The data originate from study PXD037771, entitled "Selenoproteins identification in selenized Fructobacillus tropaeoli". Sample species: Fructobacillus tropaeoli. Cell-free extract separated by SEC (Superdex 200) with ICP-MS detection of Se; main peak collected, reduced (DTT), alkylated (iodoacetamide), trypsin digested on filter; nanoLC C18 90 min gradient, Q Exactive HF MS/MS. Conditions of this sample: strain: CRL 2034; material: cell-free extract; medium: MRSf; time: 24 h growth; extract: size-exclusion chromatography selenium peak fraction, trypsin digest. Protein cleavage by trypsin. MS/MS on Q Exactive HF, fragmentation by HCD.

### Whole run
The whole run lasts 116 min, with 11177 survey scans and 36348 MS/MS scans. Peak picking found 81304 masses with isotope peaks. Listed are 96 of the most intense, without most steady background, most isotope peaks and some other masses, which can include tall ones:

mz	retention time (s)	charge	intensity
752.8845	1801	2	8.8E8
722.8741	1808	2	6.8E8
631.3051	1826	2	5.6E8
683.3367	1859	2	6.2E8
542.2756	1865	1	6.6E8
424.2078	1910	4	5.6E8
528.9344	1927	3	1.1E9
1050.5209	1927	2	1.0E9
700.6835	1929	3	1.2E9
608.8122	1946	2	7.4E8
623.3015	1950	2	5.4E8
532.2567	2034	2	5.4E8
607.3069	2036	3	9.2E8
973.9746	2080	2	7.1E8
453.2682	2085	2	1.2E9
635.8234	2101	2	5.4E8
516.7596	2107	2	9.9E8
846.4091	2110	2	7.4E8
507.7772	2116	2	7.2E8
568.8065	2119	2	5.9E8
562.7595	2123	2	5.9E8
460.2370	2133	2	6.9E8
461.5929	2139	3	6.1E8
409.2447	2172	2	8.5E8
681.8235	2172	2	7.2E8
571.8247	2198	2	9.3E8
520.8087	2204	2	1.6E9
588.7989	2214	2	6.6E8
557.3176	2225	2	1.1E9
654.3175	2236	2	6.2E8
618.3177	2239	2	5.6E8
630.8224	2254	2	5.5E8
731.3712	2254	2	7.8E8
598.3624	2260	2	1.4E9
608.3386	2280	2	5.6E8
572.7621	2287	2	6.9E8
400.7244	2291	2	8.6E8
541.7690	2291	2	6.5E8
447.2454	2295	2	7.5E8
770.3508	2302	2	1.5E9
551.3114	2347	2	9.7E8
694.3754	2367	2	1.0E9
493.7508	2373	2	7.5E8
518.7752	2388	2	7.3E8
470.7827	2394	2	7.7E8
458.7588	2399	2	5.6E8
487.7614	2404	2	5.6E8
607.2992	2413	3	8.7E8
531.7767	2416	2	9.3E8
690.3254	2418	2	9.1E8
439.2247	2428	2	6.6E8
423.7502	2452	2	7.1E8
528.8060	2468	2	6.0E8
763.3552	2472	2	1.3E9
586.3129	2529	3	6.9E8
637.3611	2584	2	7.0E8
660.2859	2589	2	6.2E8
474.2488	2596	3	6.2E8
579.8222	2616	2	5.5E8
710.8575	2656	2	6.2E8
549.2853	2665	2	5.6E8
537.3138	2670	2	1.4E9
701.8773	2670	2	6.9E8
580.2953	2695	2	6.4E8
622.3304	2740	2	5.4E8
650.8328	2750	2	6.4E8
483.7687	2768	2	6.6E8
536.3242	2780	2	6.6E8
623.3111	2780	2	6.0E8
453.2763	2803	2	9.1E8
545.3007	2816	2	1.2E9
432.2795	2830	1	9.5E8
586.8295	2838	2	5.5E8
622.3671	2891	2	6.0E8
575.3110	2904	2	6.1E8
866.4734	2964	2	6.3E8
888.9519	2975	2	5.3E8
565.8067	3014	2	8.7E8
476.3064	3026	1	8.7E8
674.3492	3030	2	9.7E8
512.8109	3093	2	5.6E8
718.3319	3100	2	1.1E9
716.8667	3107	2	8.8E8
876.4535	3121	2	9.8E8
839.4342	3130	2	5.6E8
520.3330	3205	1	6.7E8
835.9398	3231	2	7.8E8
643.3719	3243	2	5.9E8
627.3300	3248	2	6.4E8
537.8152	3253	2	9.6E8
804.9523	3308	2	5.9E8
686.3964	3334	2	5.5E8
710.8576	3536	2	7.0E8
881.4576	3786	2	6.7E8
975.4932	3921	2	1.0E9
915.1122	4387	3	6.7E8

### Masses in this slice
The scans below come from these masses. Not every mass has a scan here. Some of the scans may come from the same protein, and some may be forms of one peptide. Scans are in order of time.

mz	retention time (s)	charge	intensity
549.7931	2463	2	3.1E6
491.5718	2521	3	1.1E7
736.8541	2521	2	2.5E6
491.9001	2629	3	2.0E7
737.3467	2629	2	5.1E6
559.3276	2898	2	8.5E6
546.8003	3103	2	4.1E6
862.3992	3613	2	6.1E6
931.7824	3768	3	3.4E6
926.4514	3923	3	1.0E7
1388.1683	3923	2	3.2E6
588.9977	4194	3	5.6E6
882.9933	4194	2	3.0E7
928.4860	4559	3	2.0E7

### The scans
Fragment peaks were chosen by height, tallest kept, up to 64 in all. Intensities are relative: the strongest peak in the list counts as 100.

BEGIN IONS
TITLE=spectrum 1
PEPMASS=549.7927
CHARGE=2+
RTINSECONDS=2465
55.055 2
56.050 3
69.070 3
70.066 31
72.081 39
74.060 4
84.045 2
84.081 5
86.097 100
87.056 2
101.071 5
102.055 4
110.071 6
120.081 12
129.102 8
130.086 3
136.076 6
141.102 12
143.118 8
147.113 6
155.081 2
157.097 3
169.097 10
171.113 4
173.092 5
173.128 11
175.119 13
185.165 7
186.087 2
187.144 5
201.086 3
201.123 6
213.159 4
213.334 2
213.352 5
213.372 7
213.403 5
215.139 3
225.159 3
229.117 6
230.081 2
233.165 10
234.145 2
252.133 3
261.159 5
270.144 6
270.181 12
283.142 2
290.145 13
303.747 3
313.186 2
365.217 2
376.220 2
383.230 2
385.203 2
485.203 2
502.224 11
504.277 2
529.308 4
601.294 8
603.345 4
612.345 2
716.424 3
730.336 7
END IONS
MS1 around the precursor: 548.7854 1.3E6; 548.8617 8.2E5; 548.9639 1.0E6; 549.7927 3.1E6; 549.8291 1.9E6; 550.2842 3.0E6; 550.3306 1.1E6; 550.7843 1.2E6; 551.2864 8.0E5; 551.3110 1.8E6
Labelled peaks: 175.119 y1 | 290.145 y2 | 502.224 y4 | 601.294 y5 | 730.336 y6 | 157.097 b2 | 270.181 b3 | 129.102 a2 | 143.118 int(GI-CO) | 171.113 int(GI) | 185.165 int(IV-CO) | 201.123 int(VE-CO) | 213.159 int(IV) | 229.117 int(VE) | 70.066 imm(P) | 72.081 imm(V) | 84.045 imm(E-H2O) | 86.097 imm(L/I) | 102.055 imm(E)
Interpretation: VGIVEVPDDR [very strong, 99%]
Protein: Ribosome-binding ATPase YchF (ychF, A0A3F3H1Q0)

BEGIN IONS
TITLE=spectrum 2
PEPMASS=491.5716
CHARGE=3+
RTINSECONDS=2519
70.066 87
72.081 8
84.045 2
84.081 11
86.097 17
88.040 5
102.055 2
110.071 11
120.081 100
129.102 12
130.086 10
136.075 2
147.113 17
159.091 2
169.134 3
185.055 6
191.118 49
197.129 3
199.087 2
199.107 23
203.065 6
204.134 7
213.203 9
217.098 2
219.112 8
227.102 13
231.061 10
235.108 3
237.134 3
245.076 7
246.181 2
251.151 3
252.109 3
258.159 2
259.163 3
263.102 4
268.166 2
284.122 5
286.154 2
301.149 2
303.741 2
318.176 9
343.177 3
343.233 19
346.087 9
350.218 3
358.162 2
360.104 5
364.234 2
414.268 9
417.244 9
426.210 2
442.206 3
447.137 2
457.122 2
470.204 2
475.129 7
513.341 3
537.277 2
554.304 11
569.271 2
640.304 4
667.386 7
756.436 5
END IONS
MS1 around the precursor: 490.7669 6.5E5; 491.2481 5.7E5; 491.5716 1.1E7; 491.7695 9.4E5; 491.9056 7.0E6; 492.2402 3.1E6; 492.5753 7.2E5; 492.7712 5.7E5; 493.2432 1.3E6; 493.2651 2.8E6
Labelled peaks: 147.113 y1 | 204.134 y2 | 318.176 y3 | 417.244 y4 | 554.304 y5 | 667.386 y6 | 219.112 b2 | 129.102 y1-H2O | 130.086 y1-NH3 | 301.149 y3-NH3 | 537.277 y5-NH3 | 191.118 a2 | 203.065 int(DD-CO) | 231.061 int(DD) | 235.108 int(FD-CO) | 237.134 int(HV) | 245.076 int(DE) | 251.151 int(IH) | 263.102 int(FD) | 346.087 int(DDD) | 350.218 int(IHV) | 358.162 int(DEI) | 360.104 int(DDE) | 364.234 int(IIH) | 475.129 int(DDDE) | 72.081 imm(V) | 84.045 imm(E-H2O) | 84.081 imm(K-NH3) | 86.097 imm(L/I) | 88.040 imm(D) | 102.055 imm(E) | 110.071 imm(H) | 120.081 imm(F)
Interpretation: AFDDDEIIHVNGK [very strong, 99%]
Protein: Ribosome-binding ATPase YchF (ychF, A0A3F3H1Q0)

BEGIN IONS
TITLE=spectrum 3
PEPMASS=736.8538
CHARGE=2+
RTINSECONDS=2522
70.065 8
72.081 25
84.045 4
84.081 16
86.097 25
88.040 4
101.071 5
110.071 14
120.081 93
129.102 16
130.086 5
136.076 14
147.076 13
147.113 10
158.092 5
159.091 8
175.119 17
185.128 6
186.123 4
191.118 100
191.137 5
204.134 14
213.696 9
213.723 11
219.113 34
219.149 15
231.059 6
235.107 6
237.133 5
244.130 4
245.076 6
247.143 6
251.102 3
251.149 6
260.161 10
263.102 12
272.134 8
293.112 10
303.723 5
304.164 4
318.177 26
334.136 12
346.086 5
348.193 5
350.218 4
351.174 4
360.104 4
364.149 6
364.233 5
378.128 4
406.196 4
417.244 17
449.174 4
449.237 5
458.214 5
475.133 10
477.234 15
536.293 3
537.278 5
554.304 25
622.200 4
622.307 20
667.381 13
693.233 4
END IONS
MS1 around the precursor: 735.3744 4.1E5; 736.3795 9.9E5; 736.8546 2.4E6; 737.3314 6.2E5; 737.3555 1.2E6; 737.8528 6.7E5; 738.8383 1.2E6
The same neutral mass as scan 2, at another charge and at about the same time. The peaks in common include scan 2's b2, y1, y2, y3, y4, y5 and y6.
Labelled peaks: 147.113 y1 | 204.134 y2 | 318.177 y3 | 417.244 y4 | 554.304 y5 | 667.381 y6 | 219.113 b2 | 334.136 b3 | 693.233 b6 | 129.102 y1-H2O | 130.086 y1-NH3 | 186.123 y2-H2O | 537.278 y5-NH3 | 191.118 a2 | 231.059 int(DD) | 235.107 int(FD-CO) | 237.133 int(HV) | 245.076 int(DE) | 251.149 int(IH) | 263.102 int(FD) | 346.086 int(DDD) | 350.218 int(IHV) | 360.104 int(DDE) | 364.233 int(IIH) | 378.128 int(FDD) | 475.133 int(DDDE) | 72.081 imm(V) | 84.045 imm(E-H2O) | 84.081 imm(K-NH3) | 86.097 imm(L/I) | 88.040 imm(D) | 110.071 imm(H) | 120.081 imm(F)
Interpretation: AFDDDEIIHVNGK [very strong, 99%]
Protein: Ribosome-binding ATPase YchF (ychF, A0A3F3H1Q0)

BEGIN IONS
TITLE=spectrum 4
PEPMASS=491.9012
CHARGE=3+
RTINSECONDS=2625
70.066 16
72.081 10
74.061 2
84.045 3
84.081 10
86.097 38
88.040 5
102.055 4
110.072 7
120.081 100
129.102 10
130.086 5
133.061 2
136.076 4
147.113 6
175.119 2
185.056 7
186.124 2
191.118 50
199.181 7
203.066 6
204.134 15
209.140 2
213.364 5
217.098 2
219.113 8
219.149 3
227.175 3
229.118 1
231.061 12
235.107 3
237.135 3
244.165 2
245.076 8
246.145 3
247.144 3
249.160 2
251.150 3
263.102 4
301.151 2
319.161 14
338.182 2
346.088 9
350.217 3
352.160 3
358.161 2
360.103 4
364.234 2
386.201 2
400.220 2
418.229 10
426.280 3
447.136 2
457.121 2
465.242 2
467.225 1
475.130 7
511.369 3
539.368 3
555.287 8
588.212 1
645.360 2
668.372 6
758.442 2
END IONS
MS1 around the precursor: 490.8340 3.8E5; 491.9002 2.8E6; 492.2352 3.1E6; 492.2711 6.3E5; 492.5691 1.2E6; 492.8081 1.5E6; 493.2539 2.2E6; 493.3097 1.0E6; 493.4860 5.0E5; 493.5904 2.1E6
Compared with scan 3, this peptide measures about 0.99 Da heavier. Shared peaks include that scan's b2, y1 and y2. Moved by the same mass: scan 3's y3 to 319.161, y4 to 418.229, y5 to 555.287, y6 to 668.372.
Labelled peaks: 147.113 y1 | 74.061 y1++ | 204.134 y2 | 319.161 y3 | 418.229 y4 | 555.287 y5 | 668.372 y6 | 219.113 b2 | 129.102 y1-H2O | 130.086 y1-NH3 | 186.124 y2-H2O | 301.151 y3-H2O | 400.220 y4-H2O | 191.118 a2 | 199.181 int(II-CO) | 203.066 int(DD-CO) | 209.140 int(HV-CO) | 227.175 int(II) | 231.061 int(DD) | 235.107 int(FD-CO) | 237.135 int(HV) | 245.076 int(DE) | 251.150 int(IH) | 263.102 int(FD) | 346.088 int(DDD) | 350.217 int(IHV) | 352.160 int(HVN[Deamidated]) | 358.161 int(DEI) | 360.103 int(DDE) | 364.234 int(IIH) | 465.242 int(IHVN[Deamidated]) | 475.130 int(DDDE) | 72.081 imm(V) | 84.045 imm(E-H2O) | 84.081 imm(K-NH3) | 86.097 imm(L/I) | 88.040 imm(D) | 102.055 imm(E) | 110.072 imm(H) | 120.081 imm(F)
Interpretation: AFDDDEIIHVN[Deamidated]GK [very strong, 99%]
Protein: Ribosome-binding ATPase YchF (ychF, A0A3F3H1Q0)

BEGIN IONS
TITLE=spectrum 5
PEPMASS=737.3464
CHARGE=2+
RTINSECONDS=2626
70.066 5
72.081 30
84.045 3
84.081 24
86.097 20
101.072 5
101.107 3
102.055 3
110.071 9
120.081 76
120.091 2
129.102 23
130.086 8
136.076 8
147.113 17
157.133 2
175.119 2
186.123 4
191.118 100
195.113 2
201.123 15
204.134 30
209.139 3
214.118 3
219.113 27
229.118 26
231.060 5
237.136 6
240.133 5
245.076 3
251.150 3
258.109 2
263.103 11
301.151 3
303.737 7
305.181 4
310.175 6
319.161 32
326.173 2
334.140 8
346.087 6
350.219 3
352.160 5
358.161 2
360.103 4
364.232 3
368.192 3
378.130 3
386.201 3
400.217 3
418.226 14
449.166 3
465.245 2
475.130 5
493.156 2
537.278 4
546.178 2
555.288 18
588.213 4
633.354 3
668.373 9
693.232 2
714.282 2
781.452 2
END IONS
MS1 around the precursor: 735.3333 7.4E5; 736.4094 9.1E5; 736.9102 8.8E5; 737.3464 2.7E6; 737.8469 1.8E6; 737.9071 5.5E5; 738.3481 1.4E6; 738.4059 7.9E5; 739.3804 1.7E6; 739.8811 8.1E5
Same neutral mass as scan 4, in a different charge state and at about the same time. Shared peaks include that scan's b2, y1, y2, y3, y4, y5 and y6.
Labelled peaks: 147.113 y1 | 204.134 y2 | 319.161 y3 | 418.226 y4 | 555.288 y5 | 668.373 y6 | 781.452 y7 | 219.113 b2 | 334.140 b3 | 449.166 b4 | 693.232 b6 | 129.102 y1-H2O | 130.086 y1-NH3 | 186.123 y2-H2O | 301.151 y3-H2O | 400.217 y4-H2O | 326.173 y6-NH3++ | 546.178 b5-H2O | 191.118 a2 | 209.139 int(HV-CO) | 231.060 int(DD) | 237.136 int(HV) | 245.076 int(DE) | 251.150 int(IH) | 263.103 int(FD) | 346.087 int(DDD) | 350.219 int(IHV) | 352.160 int(HVN[Deamidated]) | 358.161 int(DEI) | 360.103 int(DDE) | 364.232 int(IIH) | 378.130 int(FDD) | 465.245 int(IHVN[Deamidated]) | 475.130 int(DDDE) | 493.156 int(FDDD) | 72.081 imm(V) | 84.045 imm(E-H2O) | 84.081 imm(K-NH3) | 86.097 imm(L/I) | 101.107 imm(K) | 102.055 imm(E) | 110.071 imm(H) | 120.081 imm(F)
Interpretation: AFDDDEIIHVN[Deamidated]GK [very strong, 99%]
Protein: Ribosome-binding ATPase YchF (ychF, A0A3F3H1Q0)

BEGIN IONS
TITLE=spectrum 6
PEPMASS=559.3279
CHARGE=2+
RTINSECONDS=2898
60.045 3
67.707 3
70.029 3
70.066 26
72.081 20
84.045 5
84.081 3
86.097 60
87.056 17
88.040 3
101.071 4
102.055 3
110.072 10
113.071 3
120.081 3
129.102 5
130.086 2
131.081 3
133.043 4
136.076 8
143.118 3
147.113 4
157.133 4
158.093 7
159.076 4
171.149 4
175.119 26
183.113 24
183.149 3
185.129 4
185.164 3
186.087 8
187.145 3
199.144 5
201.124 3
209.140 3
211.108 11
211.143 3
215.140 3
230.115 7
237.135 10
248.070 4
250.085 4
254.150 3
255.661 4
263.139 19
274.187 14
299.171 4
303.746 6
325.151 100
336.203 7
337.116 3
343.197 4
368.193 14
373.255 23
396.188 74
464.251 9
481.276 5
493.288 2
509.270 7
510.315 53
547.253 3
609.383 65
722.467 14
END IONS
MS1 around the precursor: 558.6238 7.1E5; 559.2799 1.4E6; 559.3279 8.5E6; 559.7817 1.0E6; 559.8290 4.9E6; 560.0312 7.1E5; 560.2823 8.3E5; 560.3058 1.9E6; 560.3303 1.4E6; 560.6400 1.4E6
Labelled peaks: 175.119 y1 | 274.187 y2 | 373.255 y3 | 510.315 y4 | 609.383 y5 | 722.467 y6 | 211.108 b2 | 325.151 b3 | 396.188 b4 | 509.270 b5 | 158.093 y1-NH3 | 493.288 y4-NH3 | 84.045 a1 | 183.113 a2 | 368.193 a4 | 481.276 a5 | 157.133 int(AI-CO) | 171.149 int(VV-CO) | 185.129 int(AI) | 186.087 int(NA) | 199.144 int(VV) | 209.140 int(VH-CO) | 237.135 int(VH) | 299.171 int(NAI) | 336.203 int(VHV) | 72.081 imm(V) | 86.097 imm(L/I) | 87.056 imm(N) | 101.071 imm(Q) | 110.072 imm(H)
Interpretation: [Gln->pyro-Glu]-QVNAIVHVVR [very strong, 99%]
Protein: Ribosome-binding ATPase YchF (ychF, A0A3F3H1Q0)

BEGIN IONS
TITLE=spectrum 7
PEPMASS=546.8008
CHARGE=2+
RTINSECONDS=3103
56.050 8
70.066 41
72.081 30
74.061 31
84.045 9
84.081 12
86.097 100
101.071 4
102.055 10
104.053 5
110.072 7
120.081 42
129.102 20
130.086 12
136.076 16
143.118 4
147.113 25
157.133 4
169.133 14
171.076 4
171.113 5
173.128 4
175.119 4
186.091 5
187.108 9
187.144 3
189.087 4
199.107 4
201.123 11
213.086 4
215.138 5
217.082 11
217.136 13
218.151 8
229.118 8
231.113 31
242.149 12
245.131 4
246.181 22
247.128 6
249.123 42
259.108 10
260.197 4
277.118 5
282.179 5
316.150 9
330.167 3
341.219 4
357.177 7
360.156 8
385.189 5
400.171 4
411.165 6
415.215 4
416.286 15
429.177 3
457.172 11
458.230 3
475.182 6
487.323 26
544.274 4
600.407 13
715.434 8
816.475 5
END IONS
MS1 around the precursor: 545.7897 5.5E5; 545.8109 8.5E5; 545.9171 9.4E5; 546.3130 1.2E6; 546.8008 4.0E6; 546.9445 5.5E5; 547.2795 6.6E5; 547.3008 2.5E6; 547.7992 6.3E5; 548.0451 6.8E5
Labelled peaks: 147.113 y1 | 246.181 y2 | 416.286 y4 | 487.323 y5 | 600.407 y6 | 715.434 y7 | 816.475 y8 | 277.118 b2 | 129.102 y1-H2O | 130.086 y1-NH3 | 259.108 b2-H2O | 360.156 b3-H2O | 475.182 b4-H2O | 102.055 a1 | 249.123 a2 | 143.118 int(GI-CO) | 171.113 int(GI) | 189.087 int(TD-CO) | 201.123 int(DI-CO) | 217.082 int(TD) | 229.118 int(DI) | 242.149 int(IAG) | 330.167 int(TDI) | 341.219 int(AGIV) | 357.177 int(DIAG) | 72.081 imm(V) | 74.061 imm(T) | 84.045 imm(E-H2O) | 84.081 imm(K-NH3) | 86.097 imm(L/I) | 120.081 imm(F)
Interpretation: EFTDIAGIVK [very strong, 99%]
Protein: Ribosome-binding ATPase YchF (ychF, A0A3F3H1Q0)

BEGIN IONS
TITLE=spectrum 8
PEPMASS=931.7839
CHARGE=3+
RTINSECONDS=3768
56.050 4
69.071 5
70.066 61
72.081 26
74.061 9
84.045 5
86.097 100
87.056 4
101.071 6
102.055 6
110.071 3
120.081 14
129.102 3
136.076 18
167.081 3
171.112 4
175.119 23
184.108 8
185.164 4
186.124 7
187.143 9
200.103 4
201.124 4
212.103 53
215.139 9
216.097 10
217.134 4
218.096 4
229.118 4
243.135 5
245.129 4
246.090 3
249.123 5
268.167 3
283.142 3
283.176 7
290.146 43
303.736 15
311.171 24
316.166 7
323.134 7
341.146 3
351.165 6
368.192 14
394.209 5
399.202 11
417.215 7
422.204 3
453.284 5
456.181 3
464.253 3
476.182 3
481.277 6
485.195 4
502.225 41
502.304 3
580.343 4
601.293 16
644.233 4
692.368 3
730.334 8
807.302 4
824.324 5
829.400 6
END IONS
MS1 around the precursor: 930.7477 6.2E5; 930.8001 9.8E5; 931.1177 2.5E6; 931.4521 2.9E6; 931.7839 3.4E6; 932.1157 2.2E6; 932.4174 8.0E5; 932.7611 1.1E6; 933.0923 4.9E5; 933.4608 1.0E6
Labelled peaks: 175.119 y1 | 290.146 y2 | 502.225 y4 | 601.293 y5 | 730.334 y6 | 829.400 y7 | 200.103 b3 | 476.182 b5 | 824.324 b8 | 485.195 y4-NH3 | 644.233 b7-NH3 | 807.302 b8-NH3 | 101.071 a2 | 171.112 int(GI) | 184.108 int(PN-CO) | 187.143 int(TI-CO) | 201.124 int(VE-CO) | 212.103 int(PN) | 215.139 int(TI) | 217.134 int(PF-CO) | 229.118 int(VE) | 243.135 int(IE) | 245.129 int(PF) | 311.171 int(PNV) | 316.166 int(PFA) | 323.134 int(EPN-H2O) | 341.146 int(EPN) | 368.192 int(PNVG) | 417.215 int(PFAT) | 481.277 int(PNVGI) | 580.343 int(PNVGIV) | 70.066 imm(P) | 72.081 imm(V) | 74.061 imm(T) | 84.045 imm(E-H2O) | 86.097 imm(L/I) | 87.056 imm(N) | 102.055 imm(E) | 120.081 imm(F) | 136.076 imm(Y)
Interpretation: AGAEM[Oxidation]ANYPFATIEPNVGIVEVPDDR as its M+2 isotope [strong, 90%]
Protein: Ribosome-binding ATPase YchF (ychF, A0A3F3H1Q0)

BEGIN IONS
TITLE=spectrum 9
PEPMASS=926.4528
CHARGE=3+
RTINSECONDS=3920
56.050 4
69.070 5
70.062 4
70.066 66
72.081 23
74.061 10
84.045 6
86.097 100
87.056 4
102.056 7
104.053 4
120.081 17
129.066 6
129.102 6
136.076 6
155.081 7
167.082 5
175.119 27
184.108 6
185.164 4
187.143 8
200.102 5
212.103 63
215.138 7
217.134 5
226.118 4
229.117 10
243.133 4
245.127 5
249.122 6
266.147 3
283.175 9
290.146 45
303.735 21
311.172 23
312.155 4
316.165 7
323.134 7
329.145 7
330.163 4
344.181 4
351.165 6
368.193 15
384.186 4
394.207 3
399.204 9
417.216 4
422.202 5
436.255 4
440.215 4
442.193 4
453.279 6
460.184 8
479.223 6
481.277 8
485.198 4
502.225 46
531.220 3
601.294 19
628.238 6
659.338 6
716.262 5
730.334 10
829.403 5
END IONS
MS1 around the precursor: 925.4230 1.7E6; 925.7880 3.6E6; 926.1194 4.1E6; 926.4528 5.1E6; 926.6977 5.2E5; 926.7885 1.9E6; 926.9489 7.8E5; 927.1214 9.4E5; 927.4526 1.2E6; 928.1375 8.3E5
Labelled peaks: 175.119 y1 | 290.146 y2 | 502.225 y4 | 601.294 y5 | 730.334 y6 | 829.403 y7 | 129.066 b2 | 200.102 b3 | 329.145 b4 | 460.184 b5 | 531.220 b6 | 485.198 y4-NH3 | 628.238 b7-NH3 | 184.108 int(PN-CO) | 187.143 int(TI-CO) | 212.103 int(PN) | 215.138 int(TI) | 217.134 int(PF-CO) | 229.117 int(VE) | 243.133 int(IE) | 245.127 int(PF) | 311.172 int(PNV) | 312.155 int(VPD) | 316.165 int(PFA) | 344.181 int(TIE) | 368.193 int(PNVG) | 417.216 int(PFAT) | 440.215 int(EPNV) | 481.277 int(PNVGI) | 659.338 int(PFATIE) | 70.066 imm(P) | 72.081 imm(V) | 74.061 imm(T) | 84.045 imm(E-H2O) | 86.097 imm(L/I) | 87.056 imm(N) | 102.056 imm(E) | 104.053 imm(M) | 120.081 imm(F) | 136.076 imm(Y)
Interpretation: AGAEMANYPFATIEPNVGIVEVPDDR as its M+2 isotope [strong, 90%]
Protein: Ribosome-binding ATPase YchF (ychF, A0A3F3H1Q0)

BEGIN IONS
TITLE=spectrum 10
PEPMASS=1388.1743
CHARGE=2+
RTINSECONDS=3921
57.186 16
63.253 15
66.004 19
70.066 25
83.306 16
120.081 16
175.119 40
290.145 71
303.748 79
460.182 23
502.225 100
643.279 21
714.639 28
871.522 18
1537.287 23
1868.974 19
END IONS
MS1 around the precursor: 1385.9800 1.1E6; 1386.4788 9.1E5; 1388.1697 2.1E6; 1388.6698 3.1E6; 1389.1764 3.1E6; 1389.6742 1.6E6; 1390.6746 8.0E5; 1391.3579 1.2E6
Compared with scan 1, the neutral mass is about 1676.76 Da heavier. The peaks in common include scan 1's y1, y2 and y4.
Labelled peaks: 175.119 y1 | 290.145 y2 | 502.225 y4 | 460.182 b5 | 70.066 imm(P) | 120.081 imm(F)
Interpretation: AGAEMANYPFATIEPNVGIVEVPDDR [weak, 60%]
Protein: Ribosome-binding ATPase YchF (ychF, A0A3F3H1Q0), if the peptide is right

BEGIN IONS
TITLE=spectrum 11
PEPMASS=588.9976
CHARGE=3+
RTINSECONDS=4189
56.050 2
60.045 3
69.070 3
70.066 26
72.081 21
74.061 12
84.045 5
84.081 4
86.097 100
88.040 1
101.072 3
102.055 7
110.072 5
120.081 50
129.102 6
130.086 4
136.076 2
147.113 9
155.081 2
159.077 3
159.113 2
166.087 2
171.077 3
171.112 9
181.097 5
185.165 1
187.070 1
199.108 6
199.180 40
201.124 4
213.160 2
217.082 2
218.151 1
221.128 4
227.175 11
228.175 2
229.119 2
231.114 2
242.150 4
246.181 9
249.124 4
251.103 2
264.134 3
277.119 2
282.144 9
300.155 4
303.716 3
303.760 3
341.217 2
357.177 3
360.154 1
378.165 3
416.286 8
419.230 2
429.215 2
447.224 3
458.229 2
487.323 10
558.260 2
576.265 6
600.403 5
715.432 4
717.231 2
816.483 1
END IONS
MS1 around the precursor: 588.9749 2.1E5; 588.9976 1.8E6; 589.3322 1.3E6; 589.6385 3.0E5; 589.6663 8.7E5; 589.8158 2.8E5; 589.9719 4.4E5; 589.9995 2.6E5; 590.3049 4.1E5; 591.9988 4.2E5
Compared with scan 7, the neutral mass is about 672.38 Da heavier. Shared peaks include that scan's y1, y2, y4, y5, y6, y7 and y8.
Labelled peaks: 147.113 y1 | 74.061 y1++ | 246.181 y2 | 416.286 y4 | 487.323 y5 | 600.403 y6 | 715.432 y7 | 816.483 y8 | 227.175 b2 | 129.102 y1-H2O | 130.086 y1-NH3 | 199.180 a2 | 171.112 int(GI) | 181.097 int(PT-H2O) | 185.165 int(IV-CO) | 199.108 int(PT) | 201.124 int(DI-CO) | 213.160 int(IV) | 217.082 int(TD) | 221.128 int(TF-CO) | 229.119 int(DI) | 231.114 int(TF-H2O) | 242.150 int(IAG) | 249.124 int(TF) | 277.119 int(FE) | 282.144 int(PTT-H2O) | 300.155 int(PTT) | 341.217 int(AGIV) | 357.177 int(DIAG) | 360.154 int(TFE-H2O) | 378.165 int(TFE) | 447.224 int(PTTF) | 576.265 int(PTTFE) | 70.066 imm(P) | 72.081 imm(V) | 84.045 imm(E-H2O) | 84.081 imm(K-NH3) | 86.097 imm(L/I) | 88.040 imm(D) | 102.055 imm(E) | 120.081 imm(F)
Interpretation: IIPTTFEFTDIAGIVK [very strong, 99%]
Protein: Ribosome-binding ATPase YchF (ychF, A0A3F3H1Q0)

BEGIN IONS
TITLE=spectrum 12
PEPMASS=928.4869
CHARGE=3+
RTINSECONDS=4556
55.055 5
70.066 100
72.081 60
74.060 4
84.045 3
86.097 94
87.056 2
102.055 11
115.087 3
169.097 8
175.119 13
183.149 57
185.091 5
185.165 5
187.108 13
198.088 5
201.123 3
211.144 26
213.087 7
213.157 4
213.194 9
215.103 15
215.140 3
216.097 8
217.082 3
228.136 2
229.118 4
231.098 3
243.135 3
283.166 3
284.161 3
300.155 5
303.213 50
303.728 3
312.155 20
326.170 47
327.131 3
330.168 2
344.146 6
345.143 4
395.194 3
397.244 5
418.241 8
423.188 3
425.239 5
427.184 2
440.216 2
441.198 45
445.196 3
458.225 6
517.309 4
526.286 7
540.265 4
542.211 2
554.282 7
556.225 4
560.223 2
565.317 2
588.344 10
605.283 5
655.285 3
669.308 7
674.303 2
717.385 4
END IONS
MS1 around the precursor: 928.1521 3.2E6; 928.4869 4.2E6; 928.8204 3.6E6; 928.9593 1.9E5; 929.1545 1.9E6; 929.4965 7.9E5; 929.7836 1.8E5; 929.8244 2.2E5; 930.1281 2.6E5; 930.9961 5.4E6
Labelled peaks: 175.119 y1 | 303.213 y2 | 418.241 y3 | 517.309 y4 | 588.344 y5 | 717.385 y6 | 565.317 y10++ | 215.103 b2 | 312.155 b3 | 425.239 b4 | 540.265 b5 | 187.108 a2 | 284.161 a3 | 397.244 a4 | 183.149 int(PL-CO) | 185.091 int(DP-CO) | 185.165 int(LV-CO) | 198.088 int(NT-H2O) | 201.123 int(LD-CO) | 211.144 int(PL) | 213.087 int(DP) | 213.157 int(LV) | 215.140 int(TI) | 216.097 int(NT) | 217.082 int(DT) | 228.136 int(IN) | 229.118 int(LD) | 231.098 int(TE) | 243.135 int(EL) | 300.155 int(LAD) | 326.170 int(DPL) | 327.131 int(NTE-H2O) | 330.168 int(IDT) | 344.146 int(LDD) | 345.143 int(NTE) | 441.198 int(DPLD) | 445.196 int(DIDT) | 458.225 int(INTE) | 554.282 int(PLDDI) | 669.308 int(PLDDID) | 70.066 imm(P) | 72.081 imm(V) | 74.060 imm(T) | 84.045 imm(E-H2O) | 86.097 imm(L/I) | 87.056 imm(N) | 102.055 imm(E)
Interpretation: VDPLDDIDTINTELVLADLEAVDKR as its M+1 isotope [very strong, 98%]
Protein: Ribosome-binding ATPase YchF (ychF, A0A3F3H1Q0)

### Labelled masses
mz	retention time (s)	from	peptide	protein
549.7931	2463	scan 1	VGIVEVPDDR	ychF
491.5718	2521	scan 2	AFDDDEIIHVNGK	ychF
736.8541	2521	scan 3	AFDDDEIIHVNGK	ychF
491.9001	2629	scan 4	AFDDDEIIHVN[Deamidated]GK	ychF
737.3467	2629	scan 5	AFDDDEIIHVN[Deamidated]GK	ychF
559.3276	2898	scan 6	[Gln->pyro-Glu]-QVNAIVHVVR	ychF
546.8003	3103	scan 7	EFTDIAGIVK	ychF
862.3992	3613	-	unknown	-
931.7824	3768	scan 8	AGAEM[Oxidation]ANYPFATIEPNVGIVEVPDDR as its M+2 isotope	ychF
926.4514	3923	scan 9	AGAEMANYPFATIEPNVGIVEVPDDR as its M+2 isotope	ychF
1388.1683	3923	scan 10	AGAEMANYPFATIEPNVGIVEVPDDR (uncertain)	ychF, if the peptide is right
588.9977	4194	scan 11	IIPTTFEFTDIAGIVK	ychF
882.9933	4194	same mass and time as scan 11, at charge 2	IIPTTFEFTDIAGIVK	ychF
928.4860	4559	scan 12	VDPLDDIDTINTELVLADLEAVDKR as its M+1 isotope	ychF

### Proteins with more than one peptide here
- Scans 1, 2, 3, 4, 5, 6, 7, 8, 9, 11 and 12: 7 peptides of Ribosome-binding ATPase YchF (ychF, A0A3F3H1Q0). These scans cover residues 25-50, 63-78 and 96-143 of its 366 residues. Scan 10 may belong here too.